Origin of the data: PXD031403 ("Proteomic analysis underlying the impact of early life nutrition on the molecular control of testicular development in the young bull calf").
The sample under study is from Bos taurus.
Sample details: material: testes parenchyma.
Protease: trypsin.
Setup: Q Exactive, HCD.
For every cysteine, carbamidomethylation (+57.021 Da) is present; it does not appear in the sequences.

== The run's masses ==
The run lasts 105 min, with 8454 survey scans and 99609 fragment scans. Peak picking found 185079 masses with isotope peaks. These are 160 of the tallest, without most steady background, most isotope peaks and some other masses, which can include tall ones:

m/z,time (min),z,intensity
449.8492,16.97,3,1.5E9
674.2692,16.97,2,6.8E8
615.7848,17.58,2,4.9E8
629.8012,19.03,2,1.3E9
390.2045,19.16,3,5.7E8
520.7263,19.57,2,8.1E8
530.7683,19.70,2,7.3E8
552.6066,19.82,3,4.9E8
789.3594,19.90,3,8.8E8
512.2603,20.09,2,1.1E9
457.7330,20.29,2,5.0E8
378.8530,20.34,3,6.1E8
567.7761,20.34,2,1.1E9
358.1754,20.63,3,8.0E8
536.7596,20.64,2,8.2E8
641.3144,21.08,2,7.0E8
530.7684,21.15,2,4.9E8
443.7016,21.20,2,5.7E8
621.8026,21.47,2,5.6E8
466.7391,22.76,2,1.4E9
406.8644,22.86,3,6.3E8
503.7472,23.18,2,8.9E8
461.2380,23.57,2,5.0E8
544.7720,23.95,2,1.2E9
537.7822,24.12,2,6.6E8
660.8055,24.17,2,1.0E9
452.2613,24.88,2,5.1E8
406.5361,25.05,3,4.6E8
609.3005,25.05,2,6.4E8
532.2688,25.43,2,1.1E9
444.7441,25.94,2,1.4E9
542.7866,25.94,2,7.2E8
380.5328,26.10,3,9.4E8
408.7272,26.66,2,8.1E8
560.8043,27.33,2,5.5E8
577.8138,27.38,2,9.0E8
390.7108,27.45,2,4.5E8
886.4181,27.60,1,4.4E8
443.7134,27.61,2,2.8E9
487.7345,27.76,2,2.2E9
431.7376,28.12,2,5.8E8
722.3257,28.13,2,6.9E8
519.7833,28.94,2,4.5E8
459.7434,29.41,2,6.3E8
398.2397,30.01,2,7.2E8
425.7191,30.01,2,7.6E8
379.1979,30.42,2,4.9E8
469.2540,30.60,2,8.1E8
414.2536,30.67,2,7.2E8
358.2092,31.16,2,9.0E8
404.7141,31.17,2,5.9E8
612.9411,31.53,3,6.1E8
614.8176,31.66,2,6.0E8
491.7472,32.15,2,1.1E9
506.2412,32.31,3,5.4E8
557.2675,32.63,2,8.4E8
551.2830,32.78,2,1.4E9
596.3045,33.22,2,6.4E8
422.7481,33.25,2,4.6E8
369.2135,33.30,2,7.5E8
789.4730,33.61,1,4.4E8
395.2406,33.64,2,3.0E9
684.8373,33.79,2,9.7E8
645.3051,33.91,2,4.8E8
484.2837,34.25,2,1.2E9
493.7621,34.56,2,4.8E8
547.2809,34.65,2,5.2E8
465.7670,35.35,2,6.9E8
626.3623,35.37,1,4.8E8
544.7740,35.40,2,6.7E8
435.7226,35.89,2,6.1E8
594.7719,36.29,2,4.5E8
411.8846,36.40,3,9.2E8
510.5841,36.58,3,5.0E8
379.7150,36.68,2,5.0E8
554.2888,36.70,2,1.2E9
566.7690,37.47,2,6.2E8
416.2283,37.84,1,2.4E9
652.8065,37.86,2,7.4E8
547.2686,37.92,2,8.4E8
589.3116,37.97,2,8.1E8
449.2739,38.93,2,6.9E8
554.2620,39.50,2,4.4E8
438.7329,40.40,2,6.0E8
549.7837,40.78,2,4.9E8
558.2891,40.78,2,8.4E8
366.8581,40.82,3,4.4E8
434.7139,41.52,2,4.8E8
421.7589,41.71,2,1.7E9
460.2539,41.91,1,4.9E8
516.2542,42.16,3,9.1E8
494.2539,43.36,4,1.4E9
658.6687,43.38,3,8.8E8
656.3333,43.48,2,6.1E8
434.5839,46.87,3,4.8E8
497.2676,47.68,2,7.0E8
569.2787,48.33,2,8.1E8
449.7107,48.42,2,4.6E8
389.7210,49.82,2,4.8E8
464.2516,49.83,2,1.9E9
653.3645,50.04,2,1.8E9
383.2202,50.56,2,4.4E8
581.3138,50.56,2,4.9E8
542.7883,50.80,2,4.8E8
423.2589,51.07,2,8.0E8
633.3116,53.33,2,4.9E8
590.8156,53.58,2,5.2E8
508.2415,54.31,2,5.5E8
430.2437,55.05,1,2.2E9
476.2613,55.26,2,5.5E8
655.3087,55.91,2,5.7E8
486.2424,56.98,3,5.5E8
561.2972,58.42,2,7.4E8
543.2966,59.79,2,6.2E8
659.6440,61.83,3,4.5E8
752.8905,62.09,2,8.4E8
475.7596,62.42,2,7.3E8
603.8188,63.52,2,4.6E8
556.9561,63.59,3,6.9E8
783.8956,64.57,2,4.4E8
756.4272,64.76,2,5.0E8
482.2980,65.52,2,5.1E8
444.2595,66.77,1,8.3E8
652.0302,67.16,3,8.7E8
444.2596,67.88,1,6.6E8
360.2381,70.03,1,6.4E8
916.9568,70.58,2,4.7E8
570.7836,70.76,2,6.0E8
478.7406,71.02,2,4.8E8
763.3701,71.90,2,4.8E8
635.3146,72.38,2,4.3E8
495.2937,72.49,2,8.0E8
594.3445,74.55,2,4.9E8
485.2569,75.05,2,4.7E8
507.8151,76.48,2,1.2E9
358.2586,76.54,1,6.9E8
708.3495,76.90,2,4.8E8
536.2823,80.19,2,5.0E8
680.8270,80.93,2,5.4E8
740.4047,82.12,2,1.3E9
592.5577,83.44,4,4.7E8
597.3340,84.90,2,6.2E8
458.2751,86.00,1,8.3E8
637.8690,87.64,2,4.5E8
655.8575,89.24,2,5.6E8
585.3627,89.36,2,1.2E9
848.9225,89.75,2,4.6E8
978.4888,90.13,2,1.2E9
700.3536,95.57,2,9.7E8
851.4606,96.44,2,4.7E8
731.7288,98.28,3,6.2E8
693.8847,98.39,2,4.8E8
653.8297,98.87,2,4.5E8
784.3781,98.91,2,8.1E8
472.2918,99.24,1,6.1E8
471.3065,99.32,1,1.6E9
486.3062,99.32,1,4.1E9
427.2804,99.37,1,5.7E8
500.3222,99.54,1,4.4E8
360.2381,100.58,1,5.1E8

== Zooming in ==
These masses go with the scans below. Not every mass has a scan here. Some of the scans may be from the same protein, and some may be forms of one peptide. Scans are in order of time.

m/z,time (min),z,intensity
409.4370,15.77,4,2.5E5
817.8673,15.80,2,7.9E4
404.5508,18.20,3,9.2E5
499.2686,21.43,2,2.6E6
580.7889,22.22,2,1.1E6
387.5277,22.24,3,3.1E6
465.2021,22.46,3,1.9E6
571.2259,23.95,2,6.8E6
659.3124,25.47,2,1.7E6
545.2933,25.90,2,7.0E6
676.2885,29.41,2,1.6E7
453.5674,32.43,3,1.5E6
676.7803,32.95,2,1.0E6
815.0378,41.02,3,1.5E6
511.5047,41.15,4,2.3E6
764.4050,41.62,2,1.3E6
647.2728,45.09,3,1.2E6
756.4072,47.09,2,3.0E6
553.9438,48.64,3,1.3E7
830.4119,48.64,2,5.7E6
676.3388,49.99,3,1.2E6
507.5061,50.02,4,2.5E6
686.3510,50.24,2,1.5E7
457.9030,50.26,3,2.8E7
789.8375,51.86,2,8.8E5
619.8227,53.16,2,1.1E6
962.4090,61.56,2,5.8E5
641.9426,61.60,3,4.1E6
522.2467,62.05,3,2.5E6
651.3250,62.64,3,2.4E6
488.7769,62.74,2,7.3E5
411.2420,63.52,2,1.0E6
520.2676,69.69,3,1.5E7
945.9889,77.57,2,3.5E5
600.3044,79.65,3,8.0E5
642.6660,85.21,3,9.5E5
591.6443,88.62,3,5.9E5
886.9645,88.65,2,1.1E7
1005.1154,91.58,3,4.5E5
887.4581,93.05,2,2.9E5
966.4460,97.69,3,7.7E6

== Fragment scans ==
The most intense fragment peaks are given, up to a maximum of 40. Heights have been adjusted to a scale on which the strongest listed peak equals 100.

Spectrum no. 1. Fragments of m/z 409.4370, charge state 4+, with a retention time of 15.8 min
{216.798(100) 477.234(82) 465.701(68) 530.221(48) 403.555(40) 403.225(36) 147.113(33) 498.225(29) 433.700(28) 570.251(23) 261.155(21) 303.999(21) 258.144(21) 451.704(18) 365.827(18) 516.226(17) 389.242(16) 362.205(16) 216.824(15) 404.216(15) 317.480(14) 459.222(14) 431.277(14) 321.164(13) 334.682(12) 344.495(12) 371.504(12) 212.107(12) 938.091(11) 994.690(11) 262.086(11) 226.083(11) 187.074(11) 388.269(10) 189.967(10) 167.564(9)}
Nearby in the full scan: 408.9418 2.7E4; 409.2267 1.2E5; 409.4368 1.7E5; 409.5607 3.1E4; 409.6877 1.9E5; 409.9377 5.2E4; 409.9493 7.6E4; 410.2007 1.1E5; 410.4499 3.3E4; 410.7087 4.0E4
Matched peaks: y1+ = 147.113, y2+ = 261.155, y3+ = 362.205, y4-H2O+ = 459.222, b7++ = 465.701, y4+ = 477.234, b8++ = 530.221, b4+ = 570.251
Putative peptide: M(ox)REHVM(ox)NEVDTNK
Match probability: 0.99
Could also be: none close
Protein: Nucleobindin 2 (NUCB2, F6Q8A8)

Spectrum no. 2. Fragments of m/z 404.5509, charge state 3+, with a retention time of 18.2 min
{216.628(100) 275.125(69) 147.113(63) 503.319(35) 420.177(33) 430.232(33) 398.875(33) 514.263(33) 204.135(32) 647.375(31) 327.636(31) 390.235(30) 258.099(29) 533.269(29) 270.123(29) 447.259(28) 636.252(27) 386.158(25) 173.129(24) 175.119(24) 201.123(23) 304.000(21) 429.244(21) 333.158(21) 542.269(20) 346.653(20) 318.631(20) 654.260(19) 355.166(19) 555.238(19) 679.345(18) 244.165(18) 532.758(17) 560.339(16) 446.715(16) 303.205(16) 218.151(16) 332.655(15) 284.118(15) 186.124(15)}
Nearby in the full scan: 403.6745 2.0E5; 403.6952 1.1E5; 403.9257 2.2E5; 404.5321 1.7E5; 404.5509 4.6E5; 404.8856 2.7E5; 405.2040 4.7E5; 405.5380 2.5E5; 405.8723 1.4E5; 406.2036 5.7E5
Matched peaks: y1+ = 147.113, y2-H2O+ = 186.124, y2+ = 204.135, y3+ = 303.205, b6-NH3++ = 346.653, b6++ = 355.166, y4+ = 390.235, precursor-NH3+++ = 398.875, b8-NH3++ = 446.715, y5+ = 503.319, b10++ = 533.269, y10++ = 542.269, b5-NH3+ = 555.238
Putative peptide: KEENAHLSVGK
Match probability: 0.99
Could also be: none close
Protein: Uncharacterized protein (IFI16, A0A3Q1MUY5)

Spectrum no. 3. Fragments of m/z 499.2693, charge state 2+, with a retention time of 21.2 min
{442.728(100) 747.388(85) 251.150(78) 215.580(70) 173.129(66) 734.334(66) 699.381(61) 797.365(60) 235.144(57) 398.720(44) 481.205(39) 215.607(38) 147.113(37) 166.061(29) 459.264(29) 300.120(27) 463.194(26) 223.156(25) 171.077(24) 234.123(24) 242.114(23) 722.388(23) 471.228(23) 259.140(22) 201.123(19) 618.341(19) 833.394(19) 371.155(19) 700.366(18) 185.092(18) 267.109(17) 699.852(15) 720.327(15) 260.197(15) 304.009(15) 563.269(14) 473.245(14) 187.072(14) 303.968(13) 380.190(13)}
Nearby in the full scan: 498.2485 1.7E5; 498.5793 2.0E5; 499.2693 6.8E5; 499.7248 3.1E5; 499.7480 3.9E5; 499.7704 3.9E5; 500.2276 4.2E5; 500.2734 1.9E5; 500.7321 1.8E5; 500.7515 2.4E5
Matched peaks: y1+ = 147.113, a2+ = 223.156, b2+ = 251.150, y2+ = 260.197, b3+ = 380.190, y8++ = 442.728, y6+ = 618.341, b7-H2O+ = 720.327, y7+ = 747.388
Putative peptide: LHEADATLK
Match probability: 0.99
Could also be: none close
Protein: Golgin subfamily A member 5 (GOLGA5, A5D7A5)

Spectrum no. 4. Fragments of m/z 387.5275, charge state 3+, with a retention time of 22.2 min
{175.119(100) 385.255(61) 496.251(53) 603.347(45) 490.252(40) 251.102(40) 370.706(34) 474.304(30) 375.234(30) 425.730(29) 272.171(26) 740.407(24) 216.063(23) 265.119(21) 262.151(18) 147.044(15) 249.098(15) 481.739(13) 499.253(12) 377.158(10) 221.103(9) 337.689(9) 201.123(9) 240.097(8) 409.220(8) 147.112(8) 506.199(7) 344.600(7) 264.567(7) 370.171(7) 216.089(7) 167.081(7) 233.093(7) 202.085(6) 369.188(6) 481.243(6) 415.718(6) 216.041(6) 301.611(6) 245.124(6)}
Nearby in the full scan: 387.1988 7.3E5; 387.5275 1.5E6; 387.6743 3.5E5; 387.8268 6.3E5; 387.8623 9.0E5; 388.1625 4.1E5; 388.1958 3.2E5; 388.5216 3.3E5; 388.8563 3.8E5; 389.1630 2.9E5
Matched peaks: y1+ = 175.119, int(LS) = 201.123, y2-NH3+ = 245.124, y2+ = 262.151, a2+ = 265.119, y6++ = 370.706, y3+ = 375.234, y7-H2O++ = 425.730, y4+ = 474.304, y8-H2O++ = 490.252, y8++ = 499.253, y5+ = 603.347, y6+ = 740.407
Putative peptide: YEQHEVLSR
Match probability: 0.99
Could also be: none close
Protein: Drebrin-like protein (DBNL, A6H7G2)

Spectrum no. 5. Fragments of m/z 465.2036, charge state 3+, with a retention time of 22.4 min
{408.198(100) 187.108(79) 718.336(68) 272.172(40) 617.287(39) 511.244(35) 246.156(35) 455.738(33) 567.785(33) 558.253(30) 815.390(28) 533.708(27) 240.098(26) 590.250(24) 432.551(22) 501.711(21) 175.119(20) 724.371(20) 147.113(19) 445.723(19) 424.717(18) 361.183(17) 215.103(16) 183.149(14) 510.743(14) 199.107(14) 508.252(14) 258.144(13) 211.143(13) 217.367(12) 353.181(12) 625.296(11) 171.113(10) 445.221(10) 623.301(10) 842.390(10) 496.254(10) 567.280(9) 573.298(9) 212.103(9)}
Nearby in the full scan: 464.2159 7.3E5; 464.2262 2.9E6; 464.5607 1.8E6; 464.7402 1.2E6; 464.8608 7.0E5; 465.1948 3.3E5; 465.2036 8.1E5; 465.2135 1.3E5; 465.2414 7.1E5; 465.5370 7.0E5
Matched peaks: y1+ = 147.113, a2+ = 187.108, b2+ = 215.103, y9-CH4SO++ = 501.711, y9++ = 533.708, y10-CH4SO++ = 558.253, y10++ = 590.250
Putative peptide: DVLCM(ox)GHAEM(ox)AK
Match probability: 0.90
Could also be: none close
Protein: 6-phosphogluconate dehydrogenase, decarboxylating (PGD, A0A3S5ZPM3)

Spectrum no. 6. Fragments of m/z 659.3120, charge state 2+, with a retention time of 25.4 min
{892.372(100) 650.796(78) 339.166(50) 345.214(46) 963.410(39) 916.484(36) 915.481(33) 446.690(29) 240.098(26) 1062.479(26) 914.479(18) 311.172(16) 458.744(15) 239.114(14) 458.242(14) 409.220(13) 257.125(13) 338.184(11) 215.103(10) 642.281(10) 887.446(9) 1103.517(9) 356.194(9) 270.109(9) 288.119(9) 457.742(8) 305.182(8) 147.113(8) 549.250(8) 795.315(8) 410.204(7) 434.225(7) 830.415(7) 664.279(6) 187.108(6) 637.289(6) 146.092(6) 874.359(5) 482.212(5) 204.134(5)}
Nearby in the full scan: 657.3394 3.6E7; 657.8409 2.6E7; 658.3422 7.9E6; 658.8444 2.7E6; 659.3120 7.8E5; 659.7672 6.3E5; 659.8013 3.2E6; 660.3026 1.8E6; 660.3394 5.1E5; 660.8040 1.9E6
Matched peaks: y1+ = 147.113, a2+ = 187.108, b2+ = 215.103, y3+ = 345.214, precursor-NH3++ = 650.796, y8+ = 887.446, y10+ = 1103.517
Putative peptide: VDSEEENGIPTK
Match probability: 0.90
Could also be: none close
Protein: inorganic diphosphatase (PPA2, A0A3Q1LXA8)
Likely interfering peptide: QQVAPMDDETGK, 2+, precursor 659.80. Ions: y2+ = 204.134, b2+ = 257.125, y3+ = 305.182, b3+ = 356.194, y4+ = 434.225, y5+ = 549.250, y6+ = 664.279, y7+ = 795.315, y8+ = 892.372, y9+ = 963.410, y10+ = 1062.479

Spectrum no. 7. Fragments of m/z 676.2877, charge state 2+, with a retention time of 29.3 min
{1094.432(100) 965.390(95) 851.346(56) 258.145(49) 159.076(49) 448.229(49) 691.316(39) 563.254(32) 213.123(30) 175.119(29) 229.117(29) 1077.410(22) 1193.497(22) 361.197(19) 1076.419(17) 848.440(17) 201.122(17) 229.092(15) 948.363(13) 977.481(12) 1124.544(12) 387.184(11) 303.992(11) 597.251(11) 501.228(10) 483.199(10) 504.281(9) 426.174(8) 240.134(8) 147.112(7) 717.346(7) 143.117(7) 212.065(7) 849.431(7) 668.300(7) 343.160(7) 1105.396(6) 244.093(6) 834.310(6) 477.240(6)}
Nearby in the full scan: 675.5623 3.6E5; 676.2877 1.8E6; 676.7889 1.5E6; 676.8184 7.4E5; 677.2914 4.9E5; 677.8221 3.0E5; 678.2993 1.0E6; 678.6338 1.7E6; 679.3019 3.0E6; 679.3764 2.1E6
Matched peaks: b2+ = 159.076, y1+ = 175.119, int(VE-CO) = 201.122, int(VE) = 229.117, b3-H2O+ = 240.134, int(EN) = 244.093, b3+ = 258.145, int(VEN) = 343.160, y2+ = 361.197, b4+ = 387.184, y6++ = 426.174, y3+ = 448.229, y7++ = 483.199, b5+ = 501.228, y4+ = 563.254, y9++ = 597.251, y5+ = 691.316, y6-NH3+ = 834.310, y6+ = 851.346, y7-NH3+ = 948.363, y7+ = 965.390, y8-H2O+ = 1076.419, y8-NH3+ = 1077.410, y8+ = 1094.432, y9+ = 1193.497
Putative peptide: SAVENCQDSWR
Match probability: 0.99
Could also be: none close
Protein: 6-phosphogluconate dehydrogenase, decarboxylating (PGD, A0A3S5ZPM3)

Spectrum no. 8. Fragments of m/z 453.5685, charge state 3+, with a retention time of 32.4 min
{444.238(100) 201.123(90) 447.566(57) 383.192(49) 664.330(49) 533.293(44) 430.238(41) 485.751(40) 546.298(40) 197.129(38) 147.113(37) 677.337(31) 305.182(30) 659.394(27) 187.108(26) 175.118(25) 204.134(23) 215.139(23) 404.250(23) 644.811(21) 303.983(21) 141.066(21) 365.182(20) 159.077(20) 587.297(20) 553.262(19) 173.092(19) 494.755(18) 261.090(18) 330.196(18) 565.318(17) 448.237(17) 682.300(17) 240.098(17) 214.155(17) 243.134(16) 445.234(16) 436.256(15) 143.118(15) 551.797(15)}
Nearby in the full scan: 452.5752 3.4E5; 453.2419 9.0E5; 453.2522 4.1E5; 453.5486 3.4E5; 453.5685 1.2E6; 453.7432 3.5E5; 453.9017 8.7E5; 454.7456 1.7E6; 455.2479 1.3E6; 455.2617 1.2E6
Matched peaks: y1+ = 147.113, b2-H2O+ = 240.098, y5++ = 330.196, y7++ = 430.238, precursor-H2O+++ = 447.566, y8-H2O++ = 485.751, y8++ = 494.755, y4+ = 546.298, b5-H2O+ = 553.262, y5+ = 659.394, b6-H2O+ = 682.300
Putative peptide: QELEAELDRQK
Match probability: 0.99
Could also be: none close
Protein: Golgin subfamily A member 5 (GOLGA5, A5D7A5)

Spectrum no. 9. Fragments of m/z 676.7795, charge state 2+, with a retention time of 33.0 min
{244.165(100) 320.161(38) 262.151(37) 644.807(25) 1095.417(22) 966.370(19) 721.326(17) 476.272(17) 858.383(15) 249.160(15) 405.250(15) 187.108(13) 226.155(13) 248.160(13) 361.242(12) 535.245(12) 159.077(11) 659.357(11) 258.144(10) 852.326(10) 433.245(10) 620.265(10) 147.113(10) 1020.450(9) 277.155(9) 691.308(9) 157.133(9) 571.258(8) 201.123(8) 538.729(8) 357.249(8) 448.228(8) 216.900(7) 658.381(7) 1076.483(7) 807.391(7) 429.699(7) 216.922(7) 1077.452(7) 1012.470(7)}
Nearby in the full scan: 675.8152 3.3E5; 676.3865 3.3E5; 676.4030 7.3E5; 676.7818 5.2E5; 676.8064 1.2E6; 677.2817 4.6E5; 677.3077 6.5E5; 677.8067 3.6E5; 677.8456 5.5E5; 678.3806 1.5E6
Matched peaks: b2+ = 159.077, b3+ = 258.144, y3+ = 448.228, y6+ = 852.326, y7+ = 966.370, y8+ = 1095.417
Putative peptide: SAVENCQ(deam)DSWR
Match probability: 0.45
Could also be: SAVEN(deam)CQDSWR, 0.30
The fragments leave the site open.
Protein: 6-phosphogluconate dehydrogenase, decarboxylating (PGD, A0A3S5ZPM3), if the peptide is right

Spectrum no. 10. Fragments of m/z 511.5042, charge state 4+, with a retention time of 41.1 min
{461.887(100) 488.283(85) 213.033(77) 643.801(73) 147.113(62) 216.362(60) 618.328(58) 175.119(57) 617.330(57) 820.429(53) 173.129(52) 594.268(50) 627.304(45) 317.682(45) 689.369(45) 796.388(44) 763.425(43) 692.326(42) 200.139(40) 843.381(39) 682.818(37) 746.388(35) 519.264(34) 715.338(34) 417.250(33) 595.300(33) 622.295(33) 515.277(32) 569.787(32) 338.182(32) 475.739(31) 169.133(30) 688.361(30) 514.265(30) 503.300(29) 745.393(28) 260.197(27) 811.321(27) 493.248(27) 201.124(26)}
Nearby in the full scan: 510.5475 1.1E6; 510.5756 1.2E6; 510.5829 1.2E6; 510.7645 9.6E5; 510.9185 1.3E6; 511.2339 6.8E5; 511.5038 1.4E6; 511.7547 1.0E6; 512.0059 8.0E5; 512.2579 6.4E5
Matched peaks: y1+ = 147.113, b2+ = 200.139, y2+ = 260.197, b5+ = 515.277, y9++ = 519.264, y10++ = 569.787, y11-CH4SO++ = 595.300, y11++ = 627.304, y12-NH3++ = 682.818
Putative peptide: AKLDSFQDTGM(ox)DHHALLK
Match probability: 0.90
Could also be: none close
Protein: Nucleobindin 2 (NUCB2, F6Q8A8)
Likely interfering peptide: VGGHAAEYGAEALER, 3+, precursor 510.58. Ions: y1+ = 175.119, y4+ = 488.283, b6+ = 493.248, b7+ = 622.295, y6+ = 688.361

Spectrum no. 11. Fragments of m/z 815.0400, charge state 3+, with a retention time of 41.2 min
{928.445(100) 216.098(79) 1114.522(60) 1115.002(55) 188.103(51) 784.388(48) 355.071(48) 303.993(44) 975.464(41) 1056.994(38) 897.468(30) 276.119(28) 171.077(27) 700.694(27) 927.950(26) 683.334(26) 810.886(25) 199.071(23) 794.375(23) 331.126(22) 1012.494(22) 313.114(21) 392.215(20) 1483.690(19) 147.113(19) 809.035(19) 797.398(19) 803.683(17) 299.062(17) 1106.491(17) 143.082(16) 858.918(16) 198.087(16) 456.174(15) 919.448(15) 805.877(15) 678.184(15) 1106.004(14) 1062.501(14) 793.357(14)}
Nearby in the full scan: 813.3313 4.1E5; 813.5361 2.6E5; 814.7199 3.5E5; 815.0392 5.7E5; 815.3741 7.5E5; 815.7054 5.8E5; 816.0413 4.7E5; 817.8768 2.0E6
Matched peaks: y1+ = 147.113, a2+ = 188.103, b2-H2O+ = 198.087, b2-NH3+ = 199.071, b2+ = 216.098, b3-H2O+ = 313.114, b3+ = 331.126, y4+ = 392.215, y6+ = 683.334, y7+ = 784.388, precursor-H2O+++ = 809.035, y14++ = 810.886, y15-NH3++ = 858.918, y8+ = 897.468, y17++ = 975.464, y9+ = 1012.494, y18++ = 1056.994, y19-NH3++ = 1106.004, y19++ = 1114.522, y13+ = 1483.690
Putative peptide: NTDYSELHQQNTDLTYQTGSK
Match probability: 0.99
Could also be: none close
Protein: Golgin subfamily A member 5 (GOLGA5, A5D7A5)

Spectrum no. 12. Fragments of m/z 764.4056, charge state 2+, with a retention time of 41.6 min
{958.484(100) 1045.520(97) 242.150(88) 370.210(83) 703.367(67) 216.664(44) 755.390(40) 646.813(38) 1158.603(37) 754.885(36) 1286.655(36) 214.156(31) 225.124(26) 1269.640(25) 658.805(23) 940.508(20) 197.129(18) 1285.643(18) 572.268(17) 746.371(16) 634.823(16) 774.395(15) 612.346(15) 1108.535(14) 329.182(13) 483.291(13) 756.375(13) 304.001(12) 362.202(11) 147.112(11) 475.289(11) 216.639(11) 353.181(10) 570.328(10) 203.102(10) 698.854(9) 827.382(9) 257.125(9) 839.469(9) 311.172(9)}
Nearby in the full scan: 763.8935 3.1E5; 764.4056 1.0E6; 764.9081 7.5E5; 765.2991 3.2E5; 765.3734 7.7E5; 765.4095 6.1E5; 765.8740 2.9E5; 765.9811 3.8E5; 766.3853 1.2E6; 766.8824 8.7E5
Matched peaks: a2+ = 214.156, b2-NH3+ = 225.124, b2+ = 242.150, int(QQ) = 257.125, int(QIS-H2O) = 311.172, int(QIS) = 329.182, b3-NH3+ = 353.181, b3+ = 370.210, b4+ = 483.291, b5+ = 570.328, int(P(ox)GGESK) = 572.268, y13-H2O++ = 634.823, b14++ = 698.854, y7+ = 703.367, precursor-H2O++ = 755.390, y8-H2O+ = 756.375, y8+ = 774.395, y10+ = 958.484, y11+ = 1045.520, y12+ = 1158.603, y13-NH3+ = 1269.640, y13+ = 1286.655
Putative peptide: LQQISPSAP(ox)GGESKI
Match probability: 0.70
Could also be: none close
Protein: Nucleobindin 2 (NUCB2, F6Q8A8), if the peptide is right

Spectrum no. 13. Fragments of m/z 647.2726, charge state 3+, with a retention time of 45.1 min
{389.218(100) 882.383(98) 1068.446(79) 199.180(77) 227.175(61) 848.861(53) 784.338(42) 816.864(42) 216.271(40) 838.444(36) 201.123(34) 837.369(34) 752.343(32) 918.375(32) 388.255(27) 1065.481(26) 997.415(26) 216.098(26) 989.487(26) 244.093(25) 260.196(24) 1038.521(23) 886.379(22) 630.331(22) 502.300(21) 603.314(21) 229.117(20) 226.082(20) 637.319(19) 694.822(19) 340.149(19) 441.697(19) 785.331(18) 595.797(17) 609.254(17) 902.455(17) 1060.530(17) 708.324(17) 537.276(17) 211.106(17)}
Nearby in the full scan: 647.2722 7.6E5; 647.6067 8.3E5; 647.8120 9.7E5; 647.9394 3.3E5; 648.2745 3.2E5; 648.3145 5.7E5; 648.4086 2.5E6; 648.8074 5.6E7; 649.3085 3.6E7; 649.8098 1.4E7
Matched peaks: a2+ = 216.098, b2-H2O+ = 226.082, b2+ = 244.093, y9++ = 595.797, y14+++ = 609.254, y12-CH4SO++ = 752.343, y12++ = 784.338, y13-CH4SO++ = 816.864, y13++ = 848.861
Putative peptide: NEEDDM(ox)VEMEEERLR
Match probability: 0.55
Could also be: none close
Protein: Nucleobindin 2 (NUCB2, F6Q8A8), if the peptide is right

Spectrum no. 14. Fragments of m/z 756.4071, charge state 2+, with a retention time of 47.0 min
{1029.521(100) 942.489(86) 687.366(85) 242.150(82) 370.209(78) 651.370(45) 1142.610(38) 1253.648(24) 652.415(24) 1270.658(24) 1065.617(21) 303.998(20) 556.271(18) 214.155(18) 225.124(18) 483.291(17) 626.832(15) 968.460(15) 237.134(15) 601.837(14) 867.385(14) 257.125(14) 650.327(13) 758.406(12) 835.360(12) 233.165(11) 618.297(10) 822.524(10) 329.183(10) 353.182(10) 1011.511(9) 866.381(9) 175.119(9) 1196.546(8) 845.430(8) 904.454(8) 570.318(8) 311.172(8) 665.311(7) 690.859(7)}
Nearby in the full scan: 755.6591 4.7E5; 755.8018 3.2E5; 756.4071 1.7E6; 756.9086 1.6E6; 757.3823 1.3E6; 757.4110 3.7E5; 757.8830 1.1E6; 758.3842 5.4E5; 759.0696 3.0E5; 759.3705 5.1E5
Matched peaks: a2+ = 214.155, b2-NH3+ = 225.124, b2+ = 242.150, int(QQ) = 257.125, int(QIS-H2O) = 311.172, int(QIS) = 329.183, b3-NH3+ = 353.182, b3+ = 370.209, b4+ = 483.291, int(PGGESK) = 556.271, b5+ = 570.318, y13-H2O++ = 626.832, y7+ = 687.366, b14++ = 690.859, y8+ = 758.406, y9+ = 845.430, y10+ = 942.489, y11-H2O+ = 1011.511, y11+ = 1029.521, y12+ = 1142.610, y13-NH3+ = 1253.648, y13+ = 1270.658
Putative peptide: LQQISPSAPGGESKI
Match probability: 0.99
Could also be: none close
Protein: Nucleobindin 2 (NUCB2, F6Q8A8)

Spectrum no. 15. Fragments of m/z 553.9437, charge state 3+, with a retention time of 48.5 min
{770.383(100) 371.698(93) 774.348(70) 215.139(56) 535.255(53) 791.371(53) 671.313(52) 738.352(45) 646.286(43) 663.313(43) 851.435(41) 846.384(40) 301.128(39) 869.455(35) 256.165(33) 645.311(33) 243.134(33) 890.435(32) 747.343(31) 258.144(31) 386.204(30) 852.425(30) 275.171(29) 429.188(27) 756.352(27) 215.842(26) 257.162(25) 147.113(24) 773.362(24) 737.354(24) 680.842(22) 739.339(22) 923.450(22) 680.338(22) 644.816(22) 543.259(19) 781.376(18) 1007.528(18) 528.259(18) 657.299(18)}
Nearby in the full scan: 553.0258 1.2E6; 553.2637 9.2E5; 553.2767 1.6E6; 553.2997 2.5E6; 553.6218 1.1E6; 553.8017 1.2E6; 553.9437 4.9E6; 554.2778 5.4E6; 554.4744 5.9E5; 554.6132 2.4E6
Matched peaks: y1+ = 147.113, a2+ = 215.139, b2+ = 243.134, y2-H2O+ = 257.162, y2-NH3+ = 258.144, y2+ = 275.171, int(YH) = 301.128, y3-H2O+ = 386.204, int(YHQ) = 429.188, int(YHQV) = 528.259, y4+ = 535.255, b4+ = 543.259, y5-NH3+ = 646.286, y5+ = 663.313, b5+ = 671.313, b6+ = 770.383, y6-H2O+ = 773.362, y6-NH3+ = 774.348, y6+ = 791.371, b7-H2O+ = 851.435, b7-NH3+ = 852.425, b7+ = 869.455, y7+ = 890.435
Putative peptide: LEYHQVVQQMEQK
Match probability: 0.99
Could also be: none close
Protein: Nucleobindin 2 (NUCB2, F6Q8A8)

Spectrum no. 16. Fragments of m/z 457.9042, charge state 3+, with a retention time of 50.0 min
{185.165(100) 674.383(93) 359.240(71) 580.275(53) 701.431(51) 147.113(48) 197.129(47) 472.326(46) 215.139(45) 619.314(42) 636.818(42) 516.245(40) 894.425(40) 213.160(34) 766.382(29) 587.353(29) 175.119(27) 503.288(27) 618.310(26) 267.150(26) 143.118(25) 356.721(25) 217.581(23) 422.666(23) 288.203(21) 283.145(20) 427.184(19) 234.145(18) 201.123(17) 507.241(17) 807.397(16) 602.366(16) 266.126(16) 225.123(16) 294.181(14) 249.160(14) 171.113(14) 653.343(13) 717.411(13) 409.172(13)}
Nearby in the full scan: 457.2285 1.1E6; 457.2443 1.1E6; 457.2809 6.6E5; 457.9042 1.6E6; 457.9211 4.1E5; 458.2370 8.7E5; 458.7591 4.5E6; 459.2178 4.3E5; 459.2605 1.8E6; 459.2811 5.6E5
Matched peaks: y1+ = 147.113, a2+ = 185.165, b2+ = 213.160, y2+ = 234.145, int(GAH) = 266.126, y9-H2O++ = 507.241, y9++ = 516.245, y11++ = 580.275, y12++ = 636.818, y7+ = 807.397, y8+ = 894.425
Putative peptide: VLGAHSLEEMASK
Match probability: 0.99
Could also be: none close
Protein: 6-phosphogluconate dehydrogenase, decarboxylating (PGD, A0A3S5ZPM3)

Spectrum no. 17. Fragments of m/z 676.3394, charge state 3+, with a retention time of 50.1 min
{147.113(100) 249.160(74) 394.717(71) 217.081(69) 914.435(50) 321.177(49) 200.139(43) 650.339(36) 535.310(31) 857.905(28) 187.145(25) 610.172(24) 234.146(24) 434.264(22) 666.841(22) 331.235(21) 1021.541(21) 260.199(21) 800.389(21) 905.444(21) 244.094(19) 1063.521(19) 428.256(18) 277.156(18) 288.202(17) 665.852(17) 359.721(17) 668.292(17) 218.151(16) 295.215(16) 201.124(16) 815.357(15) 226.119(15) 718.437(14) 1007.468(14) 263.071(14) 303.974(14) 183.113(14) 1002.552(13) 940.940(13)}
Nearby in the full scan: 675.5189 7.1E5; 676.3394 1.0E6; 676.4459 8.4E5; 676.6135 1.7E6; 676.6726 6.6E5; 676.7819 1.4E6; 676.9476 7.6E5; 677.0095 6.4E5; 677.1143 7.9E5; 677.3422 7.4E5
Against scan 10, this peptide measures about 15.99 Da lighter. Shared peaks include that scan's b2+, y1+ and y2+.
Matched peaks: y1+ = 147.113, b2-NH3+ = 183.113, y3++ = 187.145, b2+ = 200.139, int(QD) = 244.094, y2+ = 260.199, b3-H2O+ = 295.215, y6++ = 359.721, b4+ = 428.256, y6+ = 718.437, y14++ = 800.389, y15++ = 857.905, b8+ = 905.444, y16++ = 914.435, b17++ = 940.940, y9+ = 1021.541, b10+ = 1063.521
Putative peptide: AKLDSFQDTGMDHHALLK
Match probability: 0.99
Could also be: none close
Protein: Nucleobindin 2 (NUCB2, F6Q8A8)

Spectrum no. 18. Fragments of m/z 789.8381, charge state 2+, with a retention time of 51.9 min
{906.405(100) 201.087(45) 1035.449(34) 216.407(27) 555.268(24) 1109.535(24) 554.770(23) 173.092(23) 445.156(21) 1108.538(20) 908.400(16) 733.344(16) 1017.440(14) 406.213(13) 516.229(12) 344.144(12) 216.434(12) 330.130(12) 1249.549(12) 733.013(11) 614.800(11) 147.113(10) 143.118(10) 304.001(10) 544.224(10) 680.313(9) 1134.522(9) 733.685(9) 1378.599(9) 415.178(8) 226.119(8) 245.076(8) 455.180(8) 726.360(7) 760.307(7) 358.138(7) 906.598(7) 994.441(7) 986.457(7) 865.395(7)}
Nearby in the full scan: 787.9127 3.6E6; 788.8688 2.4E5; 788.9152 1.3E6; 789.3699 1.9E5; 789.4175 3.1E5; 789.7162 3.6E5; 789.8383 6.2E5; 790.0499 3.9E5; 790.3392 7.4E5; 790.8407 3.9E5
Matched peaks: y1+ = 147.113, a2+ = 173.092, b2+ = 201.087, int(ED) = 245.076, b3+ = 330.130, int(EDV) = 344.144, b4+ = 445.156, a5+ = 516.229, b5+ = 544.224, y5+ = 680.313, y7+ = 906.405, y8-H2O+ = 1017.440, y8+ = 1035.449, y9+ = 1134.522, y10+ = 1249.549, y11+ = 1378.599
Putative peptide: AEEDVEPECIMQ(deam)K
Match probability: 0.55
Could also be: none close
Protein: Drebrin-like protein (DBNL, A6H7G2), if the peptide is right

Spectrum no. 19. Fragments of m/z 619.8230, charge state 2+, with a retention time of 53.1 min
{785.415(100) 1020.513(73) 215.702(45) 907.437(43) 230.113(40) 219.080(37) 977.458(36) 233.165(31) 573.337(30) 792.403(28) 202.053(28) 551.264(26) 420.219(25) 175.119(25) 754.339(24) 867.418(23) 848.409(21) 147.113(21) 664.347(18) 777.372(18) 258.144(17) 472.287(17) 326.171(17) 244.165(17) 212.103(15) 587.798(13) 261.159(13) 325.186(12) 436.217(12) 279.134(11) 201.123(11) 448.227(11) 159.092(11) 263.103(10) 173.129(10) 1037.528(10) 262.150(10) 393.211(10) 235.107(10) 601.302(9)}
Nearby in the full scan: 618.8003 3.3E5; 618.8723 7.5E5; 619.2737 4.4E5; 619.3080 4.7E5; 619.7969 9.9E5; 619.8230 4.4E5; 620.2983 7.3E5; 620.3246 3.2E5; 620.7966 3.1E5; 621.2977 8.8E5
Matched peaks: y1+ = 175.119, y2+ = 262.150, b3+ = 326.171, y7++ = 393.211, b4-H2O+ = 436.217, y4+ = 472.287, y5+ = 573.337, y7+ = 785.415
Putative peptide: (pyro)-QLTQPDTPISR
Match probability: 0.99
Could also be: none close
Protein: Drebrin-like protein (DBNL, A6H7G2)
Likely interfering peptide: AM(ox)LDQLMGTSR, 2+, precursor 619.80. Ions: b2+ = 219.080, y4+ = 420.219, y5+ = 551.264, y6+ = 664.347, y7+ = 792.403, y9+ = 1020.513

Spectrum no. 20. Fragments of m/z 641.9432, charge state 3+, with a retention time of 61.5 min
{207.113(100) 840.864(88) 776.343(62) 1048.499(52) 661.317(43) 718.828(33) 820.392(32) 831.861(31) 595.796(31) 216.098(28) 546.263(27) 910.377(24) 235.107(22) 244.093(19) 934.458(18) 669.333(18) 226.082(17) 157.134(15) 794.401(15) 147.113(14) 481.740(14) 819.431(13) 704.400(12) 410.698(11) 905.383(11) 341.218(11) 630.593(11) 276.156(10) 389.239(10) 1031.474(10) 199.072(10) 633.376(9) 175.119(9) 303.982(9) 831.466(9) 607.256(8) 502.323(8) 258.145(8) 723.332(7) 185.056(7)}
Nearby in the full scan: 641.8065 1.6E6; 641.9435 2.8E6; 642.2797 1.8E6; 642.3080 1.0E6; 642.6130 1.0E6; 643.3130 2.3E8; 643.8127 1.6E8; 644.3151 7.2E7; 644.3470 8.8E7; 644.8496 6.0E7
Matched peaks: y1+ = 175.119, a2+ = 216.098, b2-H2O+ = 226.082, b2+ = 244.093, y7++ = 481.740, y8++ = 546.263, y9++ = 595.796, y10++ = 661.317, y11++ = 718.828, y12++ = 776.343, y13-H2O++ = 831.861, y13++ = 840.864, y14++ = 905.383
Putative peptide: NEEDDMVEMEEERLR
Match probability: 0.99
Could also be: none close
Protein: Nucleobindin 2 (NUCB2, F6Q8A8)
Likely interfering peptide: SFNDDAMLIEK, 2+, precursor 641.81. Ions: y1+ = 147.113, b2+ = 235.107, y2+ = 276.156, y3+ = 389.239, y4+ = 502.323, y6+ = 704.400, y7+ = 819.431, y8+ = 934.458, y9+ = 1048.499

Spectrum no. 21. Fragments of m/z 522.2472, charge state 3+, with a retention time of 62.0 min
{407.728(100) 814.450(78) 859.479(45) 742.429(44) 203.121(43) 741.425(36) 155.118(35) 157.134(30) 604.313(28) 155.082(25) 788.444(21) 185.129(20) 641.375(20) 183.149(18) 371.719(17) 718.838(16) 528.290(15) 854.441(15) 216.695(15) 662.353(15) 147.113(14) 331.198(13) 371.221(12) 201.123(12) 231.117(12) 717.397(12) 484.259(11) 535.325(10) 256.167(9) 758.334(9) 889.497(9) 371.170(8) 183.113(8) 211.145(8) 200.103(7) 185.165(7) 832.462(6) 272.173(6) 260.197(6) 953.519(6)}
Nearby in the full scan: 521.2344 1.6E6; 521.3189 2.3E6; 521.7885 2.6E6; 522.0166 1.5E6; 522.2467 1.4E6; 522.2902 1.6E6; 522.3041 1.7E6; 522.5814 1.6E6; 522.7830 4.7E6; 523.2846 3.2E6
Matched peaks: y1+ = 147.113, y2+ = 260.197, y5+ = 535.325, y13++ = 718.838, y8+ = 854.441, y9+ = 953.519
Putative peptide: GACAN(deam)HVSTMAGFLK
Match probability: 0.75
Could also be: none close
Protein: Drebrin-like protein (DBNL, A6H7G2), if the peptide is right

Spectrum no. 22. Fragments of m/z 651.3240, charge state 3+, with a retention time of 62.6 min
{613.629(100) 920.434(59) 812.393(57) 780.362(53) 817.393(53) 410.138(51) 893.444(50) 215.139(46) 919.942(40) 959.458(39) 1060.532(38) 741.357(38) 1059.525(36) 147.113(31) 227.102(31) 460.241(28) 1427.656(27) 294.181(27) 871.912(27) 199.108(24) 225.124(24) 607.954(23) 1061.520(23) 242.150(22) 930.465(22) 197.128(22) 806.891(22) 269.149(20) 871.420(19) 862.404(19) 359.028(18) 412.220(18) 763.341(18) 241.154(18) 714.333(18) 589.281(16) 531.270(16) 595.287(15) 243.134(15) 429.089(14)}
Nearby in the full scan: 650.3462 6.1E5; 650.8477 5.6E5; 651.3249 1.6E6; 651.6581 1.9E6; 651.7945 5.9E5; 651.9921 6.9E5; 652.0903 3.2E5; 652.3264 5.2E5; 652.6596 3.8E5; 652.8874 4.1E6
Matched peaks: y1+ = 147.113, y2+ = 294.181, int(PEGK) = 412.220, y16+++ = 613.629, y12++ = 714.333, y6+ = 741.357, y14++ = 806.891, y7+ = 812.393, y15-H2O++ = 862.404, y15++ = 871.420, y16++ = 919.942, y8+ = 959.458, y12+ = 1427.656
Putative peptide: IPEGKPENQFAFNGEFK
Match probability: 0.99
Could also be: none close
Protein: inorganic diphosphatase (PPA2, A0A3Q1LXA8)
Likely interfering peptide: EIEIDIEPTDK, 2+, precursor 651.33. Ions: b2+ = 243.134, y4+ = 460.241, y5+ = 589.281, y7+ = 817.393, y9+ = 1059.525

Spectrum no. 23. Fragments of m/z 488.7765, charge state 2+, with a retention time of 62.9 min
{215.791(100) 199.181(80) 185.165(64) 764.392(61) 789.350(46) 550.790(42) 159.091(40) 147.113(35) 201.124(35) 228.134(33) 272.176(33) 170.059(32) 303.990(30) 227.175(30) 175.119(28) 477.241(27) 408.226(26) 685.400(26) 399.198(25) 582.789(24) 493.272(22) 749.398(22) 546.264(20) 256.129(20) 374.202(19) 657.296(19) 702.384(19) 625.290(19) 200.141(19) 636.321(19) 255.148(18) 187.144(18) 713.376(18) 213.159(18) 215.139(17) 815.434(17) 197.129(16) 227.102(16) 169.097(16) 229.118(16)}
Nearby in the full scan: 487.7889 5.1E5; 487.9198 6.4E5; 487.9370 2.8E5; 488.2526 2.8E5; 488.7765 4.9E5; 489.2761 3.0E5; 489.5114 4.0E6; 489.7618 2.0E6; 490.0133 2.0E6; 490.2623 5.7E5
Matched peaks: y1+ = 147.113, a2+ = 185.165, b2+ = 213.159, b7+ = 702.384, y8+ = 764.392
Putative peptide: IVGDLFGAGK
Match probability: 0.90
Could also be: none close
Protein: Methionine synthase (MTR, Q4JIJ3)

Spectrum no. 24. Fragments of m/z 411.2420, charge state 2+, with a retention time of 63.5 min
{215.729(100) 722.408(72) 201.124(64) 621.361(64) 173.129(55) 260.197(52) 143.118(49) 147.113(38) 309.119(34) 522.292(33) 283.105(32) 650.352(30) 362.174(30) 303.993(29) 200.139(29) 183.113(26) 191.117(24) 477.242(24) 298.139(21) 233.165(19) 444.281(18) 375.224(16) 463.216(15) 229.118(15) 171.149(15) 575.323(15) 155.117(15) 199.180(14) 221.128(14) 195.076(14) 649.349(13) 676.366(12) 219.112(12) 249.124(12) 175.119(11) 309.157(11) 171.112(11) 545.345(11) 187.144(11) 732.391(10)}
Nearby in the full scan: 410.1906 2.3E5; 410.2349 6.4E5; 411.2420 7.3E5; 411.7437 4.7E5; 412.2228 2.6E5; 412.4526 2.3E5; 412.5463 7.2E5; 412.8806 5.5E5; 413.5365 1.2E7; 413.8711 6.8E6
Matched peaks: y1+ = 147.113, a2+ = 173.129, b2-H2O+ = 183.113, b2+ = 201.124, y2+ = 260.197, int(VFD) = 362.174, y3+ = 375.224, int(TVFD) = 463.216, y4+ = 522.292, y5+ = 621.361, y6+ = 722.408
Putative peptide: VTVFDLK
Match probability: 0.95
Could also be: none close
Protein: Periodic tryptophan protein 2 homolog (PWP2, E1BL00)

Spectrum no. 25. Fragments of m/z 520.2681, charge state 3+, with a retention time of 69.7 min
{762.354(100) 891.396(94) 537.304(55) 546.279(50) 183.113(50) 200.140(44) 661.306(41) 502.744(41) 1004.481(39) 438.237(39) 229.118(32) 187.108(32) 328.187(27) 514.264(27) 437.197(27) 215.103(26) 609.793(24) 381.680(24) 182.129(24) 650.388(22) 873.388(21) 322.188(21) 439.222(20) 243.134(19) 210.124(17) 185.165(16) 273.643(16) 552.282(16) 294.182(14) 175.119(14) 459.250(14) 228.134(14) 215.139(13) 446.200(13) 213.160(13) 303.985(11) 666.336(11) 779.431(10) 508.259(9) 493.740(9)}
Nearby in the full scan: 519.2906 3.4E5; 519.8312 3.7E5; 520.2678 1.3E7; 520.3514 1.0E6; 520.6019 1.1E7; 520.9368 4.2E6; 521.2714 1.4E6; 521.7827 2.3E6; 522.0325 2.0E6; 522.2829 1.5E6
Matched peaks: y1+ = 175.119, int(VI-CO) = 185.165, int(DV-CO) = 187.108, a2+ = 200.140, b2-H2O+ = 210.124, int(VI) = 213.160, int(DV) = 215.103, int(LE-CO) = 215.139, b2+ = 228.134, int(ID) = 229.118, int(LE) = 243.134, y4++ = 273.643, y2+ = 322.188, int(VID) = 328.187, y6++ = 381.680, y7-H2O++ = 437.197, b4-H2O+ = 438.237, b4-NH3+ = 439.222, y7++ = 446.200, y3+ = 459.250, y8-H2O++ = 493.740, y8++ = 502.744, precursor-H2O+++ = 514.264, b5-H2O+ = 537.304, y4+ = 546.279, y9++ = 552.282, y10++ = 609.793, b6-H2O+ = 650.388, y5+ = 661.306, y11++ = 666.336, y6+ = 762.354, b7-H2O+ = 779.431, y7-H2O+ = 873.388, y7+ = 891.396, y8+ = 1004.481
Putative peptide: QVIDVLETDSHFR
Match probability: 0.99
Could also be: none close
Protein: Nucleobindin 2 (NUCB2, F6Q8A8)

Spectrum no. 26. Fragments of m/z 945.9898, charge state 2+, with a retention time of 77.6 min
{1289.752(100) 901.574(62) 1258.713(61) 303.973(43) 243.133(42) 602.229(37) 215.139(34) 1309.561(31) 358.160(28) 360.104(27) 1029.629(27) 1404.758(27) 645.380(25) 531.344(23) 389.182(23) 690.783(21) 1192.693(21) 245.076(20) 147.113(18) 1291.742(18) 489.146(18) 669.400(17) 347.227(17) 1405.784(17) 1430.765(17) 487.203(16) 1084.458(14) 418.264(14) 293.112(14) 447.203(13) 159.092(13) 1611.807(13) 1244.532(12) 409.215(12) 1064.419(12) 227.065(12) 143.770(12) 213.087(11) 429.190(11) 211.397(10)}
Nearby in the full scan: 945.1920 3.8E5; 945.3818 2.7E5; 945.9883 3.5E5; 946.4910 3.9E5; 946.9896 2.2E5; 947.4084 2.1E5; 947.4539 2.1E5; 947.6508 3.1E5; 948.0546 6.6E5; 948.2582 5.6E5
Matched peaks: y1+ = 147.113, int(DP) = 213.087, a2+ = 215.139, int(ED-H2O) = 227.065, b2+ = 243.133, int(ED) = 245.076, y3+ = 347.227, b3+ = 358.160, int(DED) = 360.104, int(PYQ) = 389.182, y4+ = 418.264, b4+ = 487.203, int(EDED) = 489.146, y5+ = 531.344, b5+ = 602.229, y12++ = 645.380, y9+ = 901.574, y10+ = 1029.629, y11+ = 1192.693, b11-NH3+ = 1244.532, y12+ = 1289.752, y13+ = 1404.758
Putative peptide: IEDEDPYQGTIVLATVK
Match probability: 0.99
Could also be: none close
Protein: Methionine synthase (MTR, Q4JIJ3)

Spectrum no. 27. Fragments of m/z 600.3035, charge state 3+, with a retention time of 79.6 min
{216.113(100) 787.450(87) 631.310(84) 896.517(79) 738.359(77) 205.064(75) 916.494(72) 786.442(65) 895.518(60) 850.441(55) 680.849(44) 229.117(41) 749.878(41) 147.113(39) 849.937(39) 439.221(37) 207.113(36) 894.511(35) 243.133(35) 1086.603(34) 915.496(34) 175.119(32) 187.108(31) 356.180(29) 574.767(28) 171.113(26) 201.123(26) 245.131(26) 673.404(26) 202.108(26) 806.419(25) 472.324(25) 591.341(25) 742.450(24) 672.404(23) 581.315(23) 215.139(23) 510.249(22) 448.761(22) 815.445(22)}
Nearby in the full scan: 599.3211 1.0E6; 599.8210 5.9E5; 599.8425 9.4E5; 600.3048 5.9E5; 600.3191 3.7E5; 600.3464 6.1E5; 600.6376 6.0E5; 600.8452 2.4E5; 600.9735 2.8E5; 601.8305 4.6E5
Matched peaks: y1+ = 147.113, b4+ = 439.221, y8++ = 510.249, y9++ = 574.767, y10++ = 631.310, y11++ = 680.849, y12++ = 738.359
Putative peptide: (pyro)-QVIDVLETDSHFREK
Match probability: 0.90
Could also be: none close
Protein: Nucleobindin 2 (NUCB2, F6Q8A8)

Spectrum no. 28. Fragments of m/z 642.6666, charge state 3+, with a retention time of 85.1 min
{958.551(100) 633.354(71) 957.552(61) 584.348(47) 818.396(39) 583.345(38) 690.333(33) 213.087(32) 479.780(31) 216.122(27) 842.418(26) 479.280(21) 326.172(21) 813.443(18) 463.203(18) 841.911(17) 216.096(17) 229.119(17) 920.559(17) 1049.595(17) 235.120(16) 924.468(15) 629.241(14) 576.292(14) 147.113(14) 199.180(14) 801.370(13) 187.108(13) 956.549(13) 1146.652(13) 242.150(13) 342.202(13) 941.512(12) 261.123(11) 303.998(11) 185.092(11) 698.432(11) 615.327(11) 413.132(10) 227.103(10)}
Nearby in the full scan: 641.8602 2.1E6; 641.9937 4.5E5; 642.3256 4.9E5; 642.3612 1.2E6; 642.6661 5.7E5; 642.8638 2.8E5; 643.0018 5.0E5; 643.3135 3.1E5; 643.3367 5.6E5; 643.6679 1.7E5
Matched peaks: y4+ = 463.203, y5+ = 576.292, y6+ = 690.333, y7-NH3+ = 801.370, y7+ = 818.396, b10+ = 924.468
Putative peptide: NPAILEASAGAIQNLCAGR
Match probability: 0.90
Could also be: none close
Protein: Catenin delta 1 (CTNND1, A0ABI0NUK1)

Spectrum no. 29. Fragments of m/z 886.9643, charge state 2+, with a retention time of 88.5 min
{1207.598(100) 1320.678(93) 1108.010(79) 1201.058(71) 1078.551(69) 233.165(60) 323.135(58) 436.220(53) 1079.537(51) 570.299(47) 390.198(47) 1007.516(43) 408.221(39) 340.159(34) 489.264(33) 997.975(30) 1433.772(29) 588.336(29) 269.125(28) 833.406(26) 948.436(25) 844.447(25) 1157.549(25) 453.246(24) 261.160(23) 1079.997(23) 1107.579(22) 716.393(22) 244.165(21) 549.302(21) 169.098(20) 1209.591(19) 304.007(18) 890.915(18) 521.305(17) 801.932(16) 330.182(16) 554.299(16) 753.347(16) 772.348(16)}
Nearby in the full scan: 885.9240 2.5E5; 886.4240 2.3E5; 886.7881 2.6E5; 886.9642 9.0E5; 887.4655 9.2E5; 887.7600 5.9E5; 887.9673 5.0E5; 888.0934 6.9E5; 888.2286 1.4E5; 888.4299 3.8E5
Matched peaks: int(PA) = 169.098, b3+ = 269.125, b4-NH3+ = 323.135, b4+ = 340.159, y3+ = 390.198, b5-NH3+ = 436.220, b5+ = 453.246, y4+ = 489.264, b6-NH3+ = 549.302, y5+ = 588.336, y6+ = 716.393, y7+ = 844.447, y8+ = 1007.516, y9+ = 1078.551, y10+ = 1207.598, y11+ = 1320.678, y12+ = 1433.772
Putative peptide: NGPALLEAYQQVVNEK
Match probability: 0.99
Could also be: none close
Protein: Drebrin-like protein (DBNL, A6H7G2)

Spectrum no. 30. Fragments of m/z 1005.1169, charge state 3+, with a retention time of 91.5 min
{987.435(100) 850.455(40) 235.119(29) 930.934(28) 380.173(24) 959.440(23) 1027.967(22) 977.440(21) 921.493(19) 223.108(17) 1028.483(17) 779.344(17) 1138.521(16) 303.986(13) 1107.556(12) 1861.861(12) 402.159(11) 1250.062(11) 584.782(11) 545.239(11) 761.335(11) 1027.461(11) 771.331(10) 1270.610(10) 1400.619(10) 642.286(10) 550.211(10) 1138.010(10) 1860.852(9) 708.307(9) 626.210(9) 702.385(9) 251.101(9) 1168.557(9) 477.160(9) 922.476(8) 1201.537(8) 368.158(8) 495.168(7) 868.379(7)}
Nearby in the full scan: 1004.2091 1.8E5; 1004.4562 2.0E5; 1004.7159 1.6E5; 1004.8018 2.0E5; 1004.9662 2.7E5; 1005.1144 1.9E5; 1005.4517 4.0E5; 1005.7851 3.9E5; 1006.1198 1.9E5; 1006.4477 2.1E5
Matched peaks: a2+ = 223.108, b2+ = 251.101, b4-H2O+ = 477.160, b4+ = 495.168, b5+ = 626.210, y7+ = 850.455, y8+ = 921.493, y15++ = 930.934, y9+ = 1107.556, y19++ = 1138.010, y19++ iso1 = 1138.521, y10+ = 1270.610, y15+ = 1860.852, y15+ iso1 = 1861.861
Putative peptide: SYEDMIGEEVPSDQYYWAPLAQHER
Match probability: 0.90
Could also be: none close
Protein: Catenin delta 1 (CTNND1, A0ABI0NUK1)

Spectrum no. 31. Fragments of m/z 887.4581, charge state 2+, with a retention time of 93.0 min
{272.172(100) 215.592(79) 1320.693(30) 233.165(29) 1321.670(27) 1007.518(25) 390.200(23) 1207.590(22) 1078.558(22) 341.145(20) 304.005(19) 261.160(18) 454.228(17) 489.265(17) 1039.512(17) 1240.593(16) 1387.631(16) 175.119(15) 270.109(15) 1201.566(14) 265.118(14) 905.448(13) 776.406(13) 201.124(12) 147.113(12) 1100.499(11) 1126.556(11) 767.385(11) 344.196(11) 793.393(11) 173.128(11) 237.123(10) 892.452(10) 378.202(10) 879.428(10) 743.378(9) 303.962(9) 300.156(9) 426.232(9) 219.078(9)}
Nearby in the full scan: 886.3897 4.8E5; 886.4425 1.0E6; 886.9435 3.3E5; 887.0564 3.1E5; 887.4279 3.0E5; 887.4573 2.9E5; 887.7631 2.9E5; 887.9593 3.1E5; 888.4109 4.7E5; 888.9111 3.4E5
Relative to scan 29, the neutral mass is about 0.99 Da heavier. Recurring here: scan 29's y3+, y4+, y8+, y9+, y10+ and y11+. Shifted by that mass: scan 29's b3+ to 270.109, b4+ to 341.145, b5+ to 454.228.
Matched peaks: y1+ = 147.113, b3+ = 270.109, b4+ = 341.145, y3+ = 390.200, a5+ = 426.232, b5+ = 454.228, y4+ = 489.265, b8+ = 767.385, y8+ = 1007.518, y9+ = 1078.558, y10+ = 1207.590, y11+ = 1320.693
Putative peptide: N(deam)GPALLEAYQQVVNEK
Match probability: 0.98
Could also be: none close
Protein: Drebrin-like protein (DBNL, A6H7G2)

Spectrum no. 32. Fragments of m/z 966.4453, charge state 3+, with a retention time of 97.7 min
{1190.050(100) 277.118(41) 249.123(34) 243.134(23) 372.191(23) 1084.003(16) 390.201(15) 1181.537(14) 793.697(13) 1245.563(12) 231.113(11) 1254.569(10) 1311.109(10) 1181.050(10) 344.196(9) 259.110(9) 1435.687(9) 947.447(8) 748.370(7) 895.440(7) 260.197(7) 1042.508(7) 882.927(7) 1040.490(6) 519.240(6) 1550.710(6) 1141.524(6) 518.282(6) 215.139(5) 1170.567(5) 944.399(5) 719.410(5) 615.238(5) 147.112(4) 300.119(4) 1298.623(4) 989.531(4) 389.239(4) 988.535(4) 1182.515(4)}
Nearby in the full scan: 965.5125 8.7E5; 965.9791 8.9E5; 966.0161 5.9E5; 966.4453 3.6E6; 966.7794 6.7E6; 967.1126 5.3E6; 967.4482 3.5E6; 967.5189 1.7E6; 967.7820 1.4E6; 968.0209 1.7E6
Matched peaks: y1+ = 147.112, int(TL) = 215.139, int(LE) = 243.134, a2+ = 249.123, b2-H2O+ = 259.110, y2+ = 260.197, b2+ = 277.118, int(PDS) = 300.119, b3-H2O+ = 372.191, y3+ = 389.239, b3+ = 390.201, y4+ = 518.282, b4+ = 519.240, int(PDSWE) = 615.238, y6+ = 748.370, y14++ = 882.927, y7+ = 895.440, y15++ = 947.447, y16++ = 1040.490, y8+ = 1042.508, y17++ = 1084.003, y18++ = 1141.524, y9+ = 1170.567, y19-H2O++ = 1181.050, y19++ = 1190.050, y20-H2O++ = 1245.563, y20++ = 1254.569, y10+ = 1298.623, y21++ = 1311.109, y11+ = 1435.687, y12+ = 1550.710
Putative peptide: EFLEPDSWETLDHQQFFTEEELK
Match probability: 0.99
Could also be: none close
Protein: Nucleobindin 2 (NUCB2, F6Q8A8)

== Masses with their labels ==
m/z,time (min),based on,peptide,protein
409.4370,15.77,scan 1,M(ox)REHVM(ox)NEVDTNK,NUCB2
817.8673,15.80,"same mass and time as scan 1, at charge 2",M(ox)REHVM(ox)NEVDTNK,NUCB2
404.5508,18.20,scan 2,KEENAHLSVGK,IFI16
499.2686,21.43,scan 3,LHEADATLK,GOLGA5
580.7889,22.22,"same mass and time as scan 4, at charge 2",YEQHEVLSR,DBNL
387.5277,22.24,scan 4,YEQHEVLSR,DBNL
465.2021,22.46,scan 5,DVLCM(ox)GHAEM(ox)AK,PGD
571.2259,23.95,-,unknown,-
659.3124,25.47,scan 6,VDSEEENGIPTK,PPA2
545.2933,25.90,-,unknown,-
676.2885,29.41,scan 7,SAVENCQDSWR,PGD
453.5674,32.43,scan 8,QELEAELDRQK,GOLGA5
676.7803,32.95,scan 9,SAVENCQ(deam)DSWR (only a guess),"PGD, if the peptide is right"
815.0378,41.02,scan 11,NTDYSELHQQNTDLTYQTGSK,GOLGA5
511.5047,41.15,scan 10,AKLDSFQDTGM(ox)DHHALLK,NUCB2
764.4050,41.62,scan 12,LQQISPSAP(ox)GGESKI (uncertain),"NUCB2, if the peptide is right"
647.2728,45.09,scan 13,NEEDDM(ox)VEMEEERLR (uncertain),"NUCB2, if the peptide is right"
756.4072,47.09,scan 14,LQQISPSAPGGESKI,NUCB2
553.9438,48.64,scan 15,LEYHQVVQQMEQK,NUCB2
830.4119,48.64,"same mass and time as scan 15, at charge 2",LEYHQVVQQMEQK,NUCB2
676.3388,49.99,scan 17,AKLDSFQDTGMDHHALLK,NUCB2
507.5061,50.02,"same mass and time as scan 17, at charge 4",AKLDSFQDTGMDHHALLK,NUCB2
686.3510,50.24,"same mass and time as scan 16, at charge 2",VLGAHSLEEMASK,PGD
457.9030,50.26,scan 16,VLGAHSLEEMASK,PGD
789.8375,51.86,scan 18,AEEDVEPECIMQ(deam)K (uncertain),"DBNL, if the peptide is right"
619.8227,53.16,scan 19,(pyro)-QLTQPDTPISR,DBNL
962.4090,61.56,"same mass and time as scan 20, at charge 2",NEEDDMVEMEEERLR,NUCB2
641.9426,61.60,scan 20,NEEDDMVEMEEERLR,NUCB2
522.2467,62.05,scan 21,GACAN(deam)HVSTMAGFLK (uncertain),"DBNL, if the peptide is right"
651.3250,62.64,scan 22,IPEGKPENQFAFNGEFK,PPA2
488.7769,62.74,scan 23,IVGDLFGAGK,MTR
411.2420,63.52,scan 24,VTVFDLK,PWP2
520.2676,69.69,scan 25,QVIDVLETDSHFR,NUCB2
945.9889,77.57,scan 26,IEDEDPYQGTIVLATVK,MTR
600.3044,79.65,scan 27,(pyro)-QVIDVLETDSHFREK,NUCB2
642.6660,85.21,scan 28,NPAILEASAGAIQNLCAGR,CTNND1
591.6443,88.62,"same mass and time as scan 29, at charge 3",NGPALLEAYQQVVNEK,DBNL
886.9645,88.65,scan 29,NGPALLEAYQQVVNEK,DBNL
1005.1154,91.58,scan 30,SYEDMIGEEVPSDQYYWAPLAQHER,CTNND1
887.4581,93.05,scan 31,N(deam)GPALLEAYQQVVNEK,DBNL
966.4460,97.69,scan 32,EFLEPDSWETLDHQQFFTEEELK,NUCB2

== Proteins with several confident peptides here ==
- Scans 1, 10, 14, 15, 17, 20, 25, 27 and 32: 8 peptides of Nucleobindin 2 (NUCB2, F6Q8A8). These scans cover residues 74-88, 134-151, 296-323, 340-362, 401-413 and 415-429 of its 429 residues. Scans 12 and 13 may belong here too.
- Scans 3, 8 and 11: 3 peptides of Golgin subfamily A member 5 (GOLGA5, A5D7A5). These scans cover residues 40-60, 355-363 and 530-540 of its 732 residues.
- Scans 4, 19, 29 and 31: 3 peptides of Drebrin-like protein (DBNL, A6H7G2). These scans cover residues 8-23, 237-245 and 286-296 of its 423 residues. Scans 18 and 21 may belong here too.
- Scans 5, 7 and 16: 3 peptides of 6-phosphogluconate dehydrogenase, decarboxylating (PGD, A0A3S5ZPM3). These scans cover residues 128-140, 283-294 and 473-483 of its 559 residues. Scan 9 may belong here too.
- Scans 6 and 22: 2 peptides of inorganic diphosphatase (PPA2, A0A3Q1LXA8). These scans cover residues 78-89 and 251-267 of its 342 residues.
- Scans 23 and 26: 2 peptides of Methionine synthase (MTR, Q4JIJ3). These scans cover residues 718-727 and 765-781 of its 1265 residues.
- Scans 28 and 30: 2 peptides of Catenin delta 1 (CTNND1, A0ABI0NUK1). These scans cover residues 320-344 and 671-689 of its 983 residues.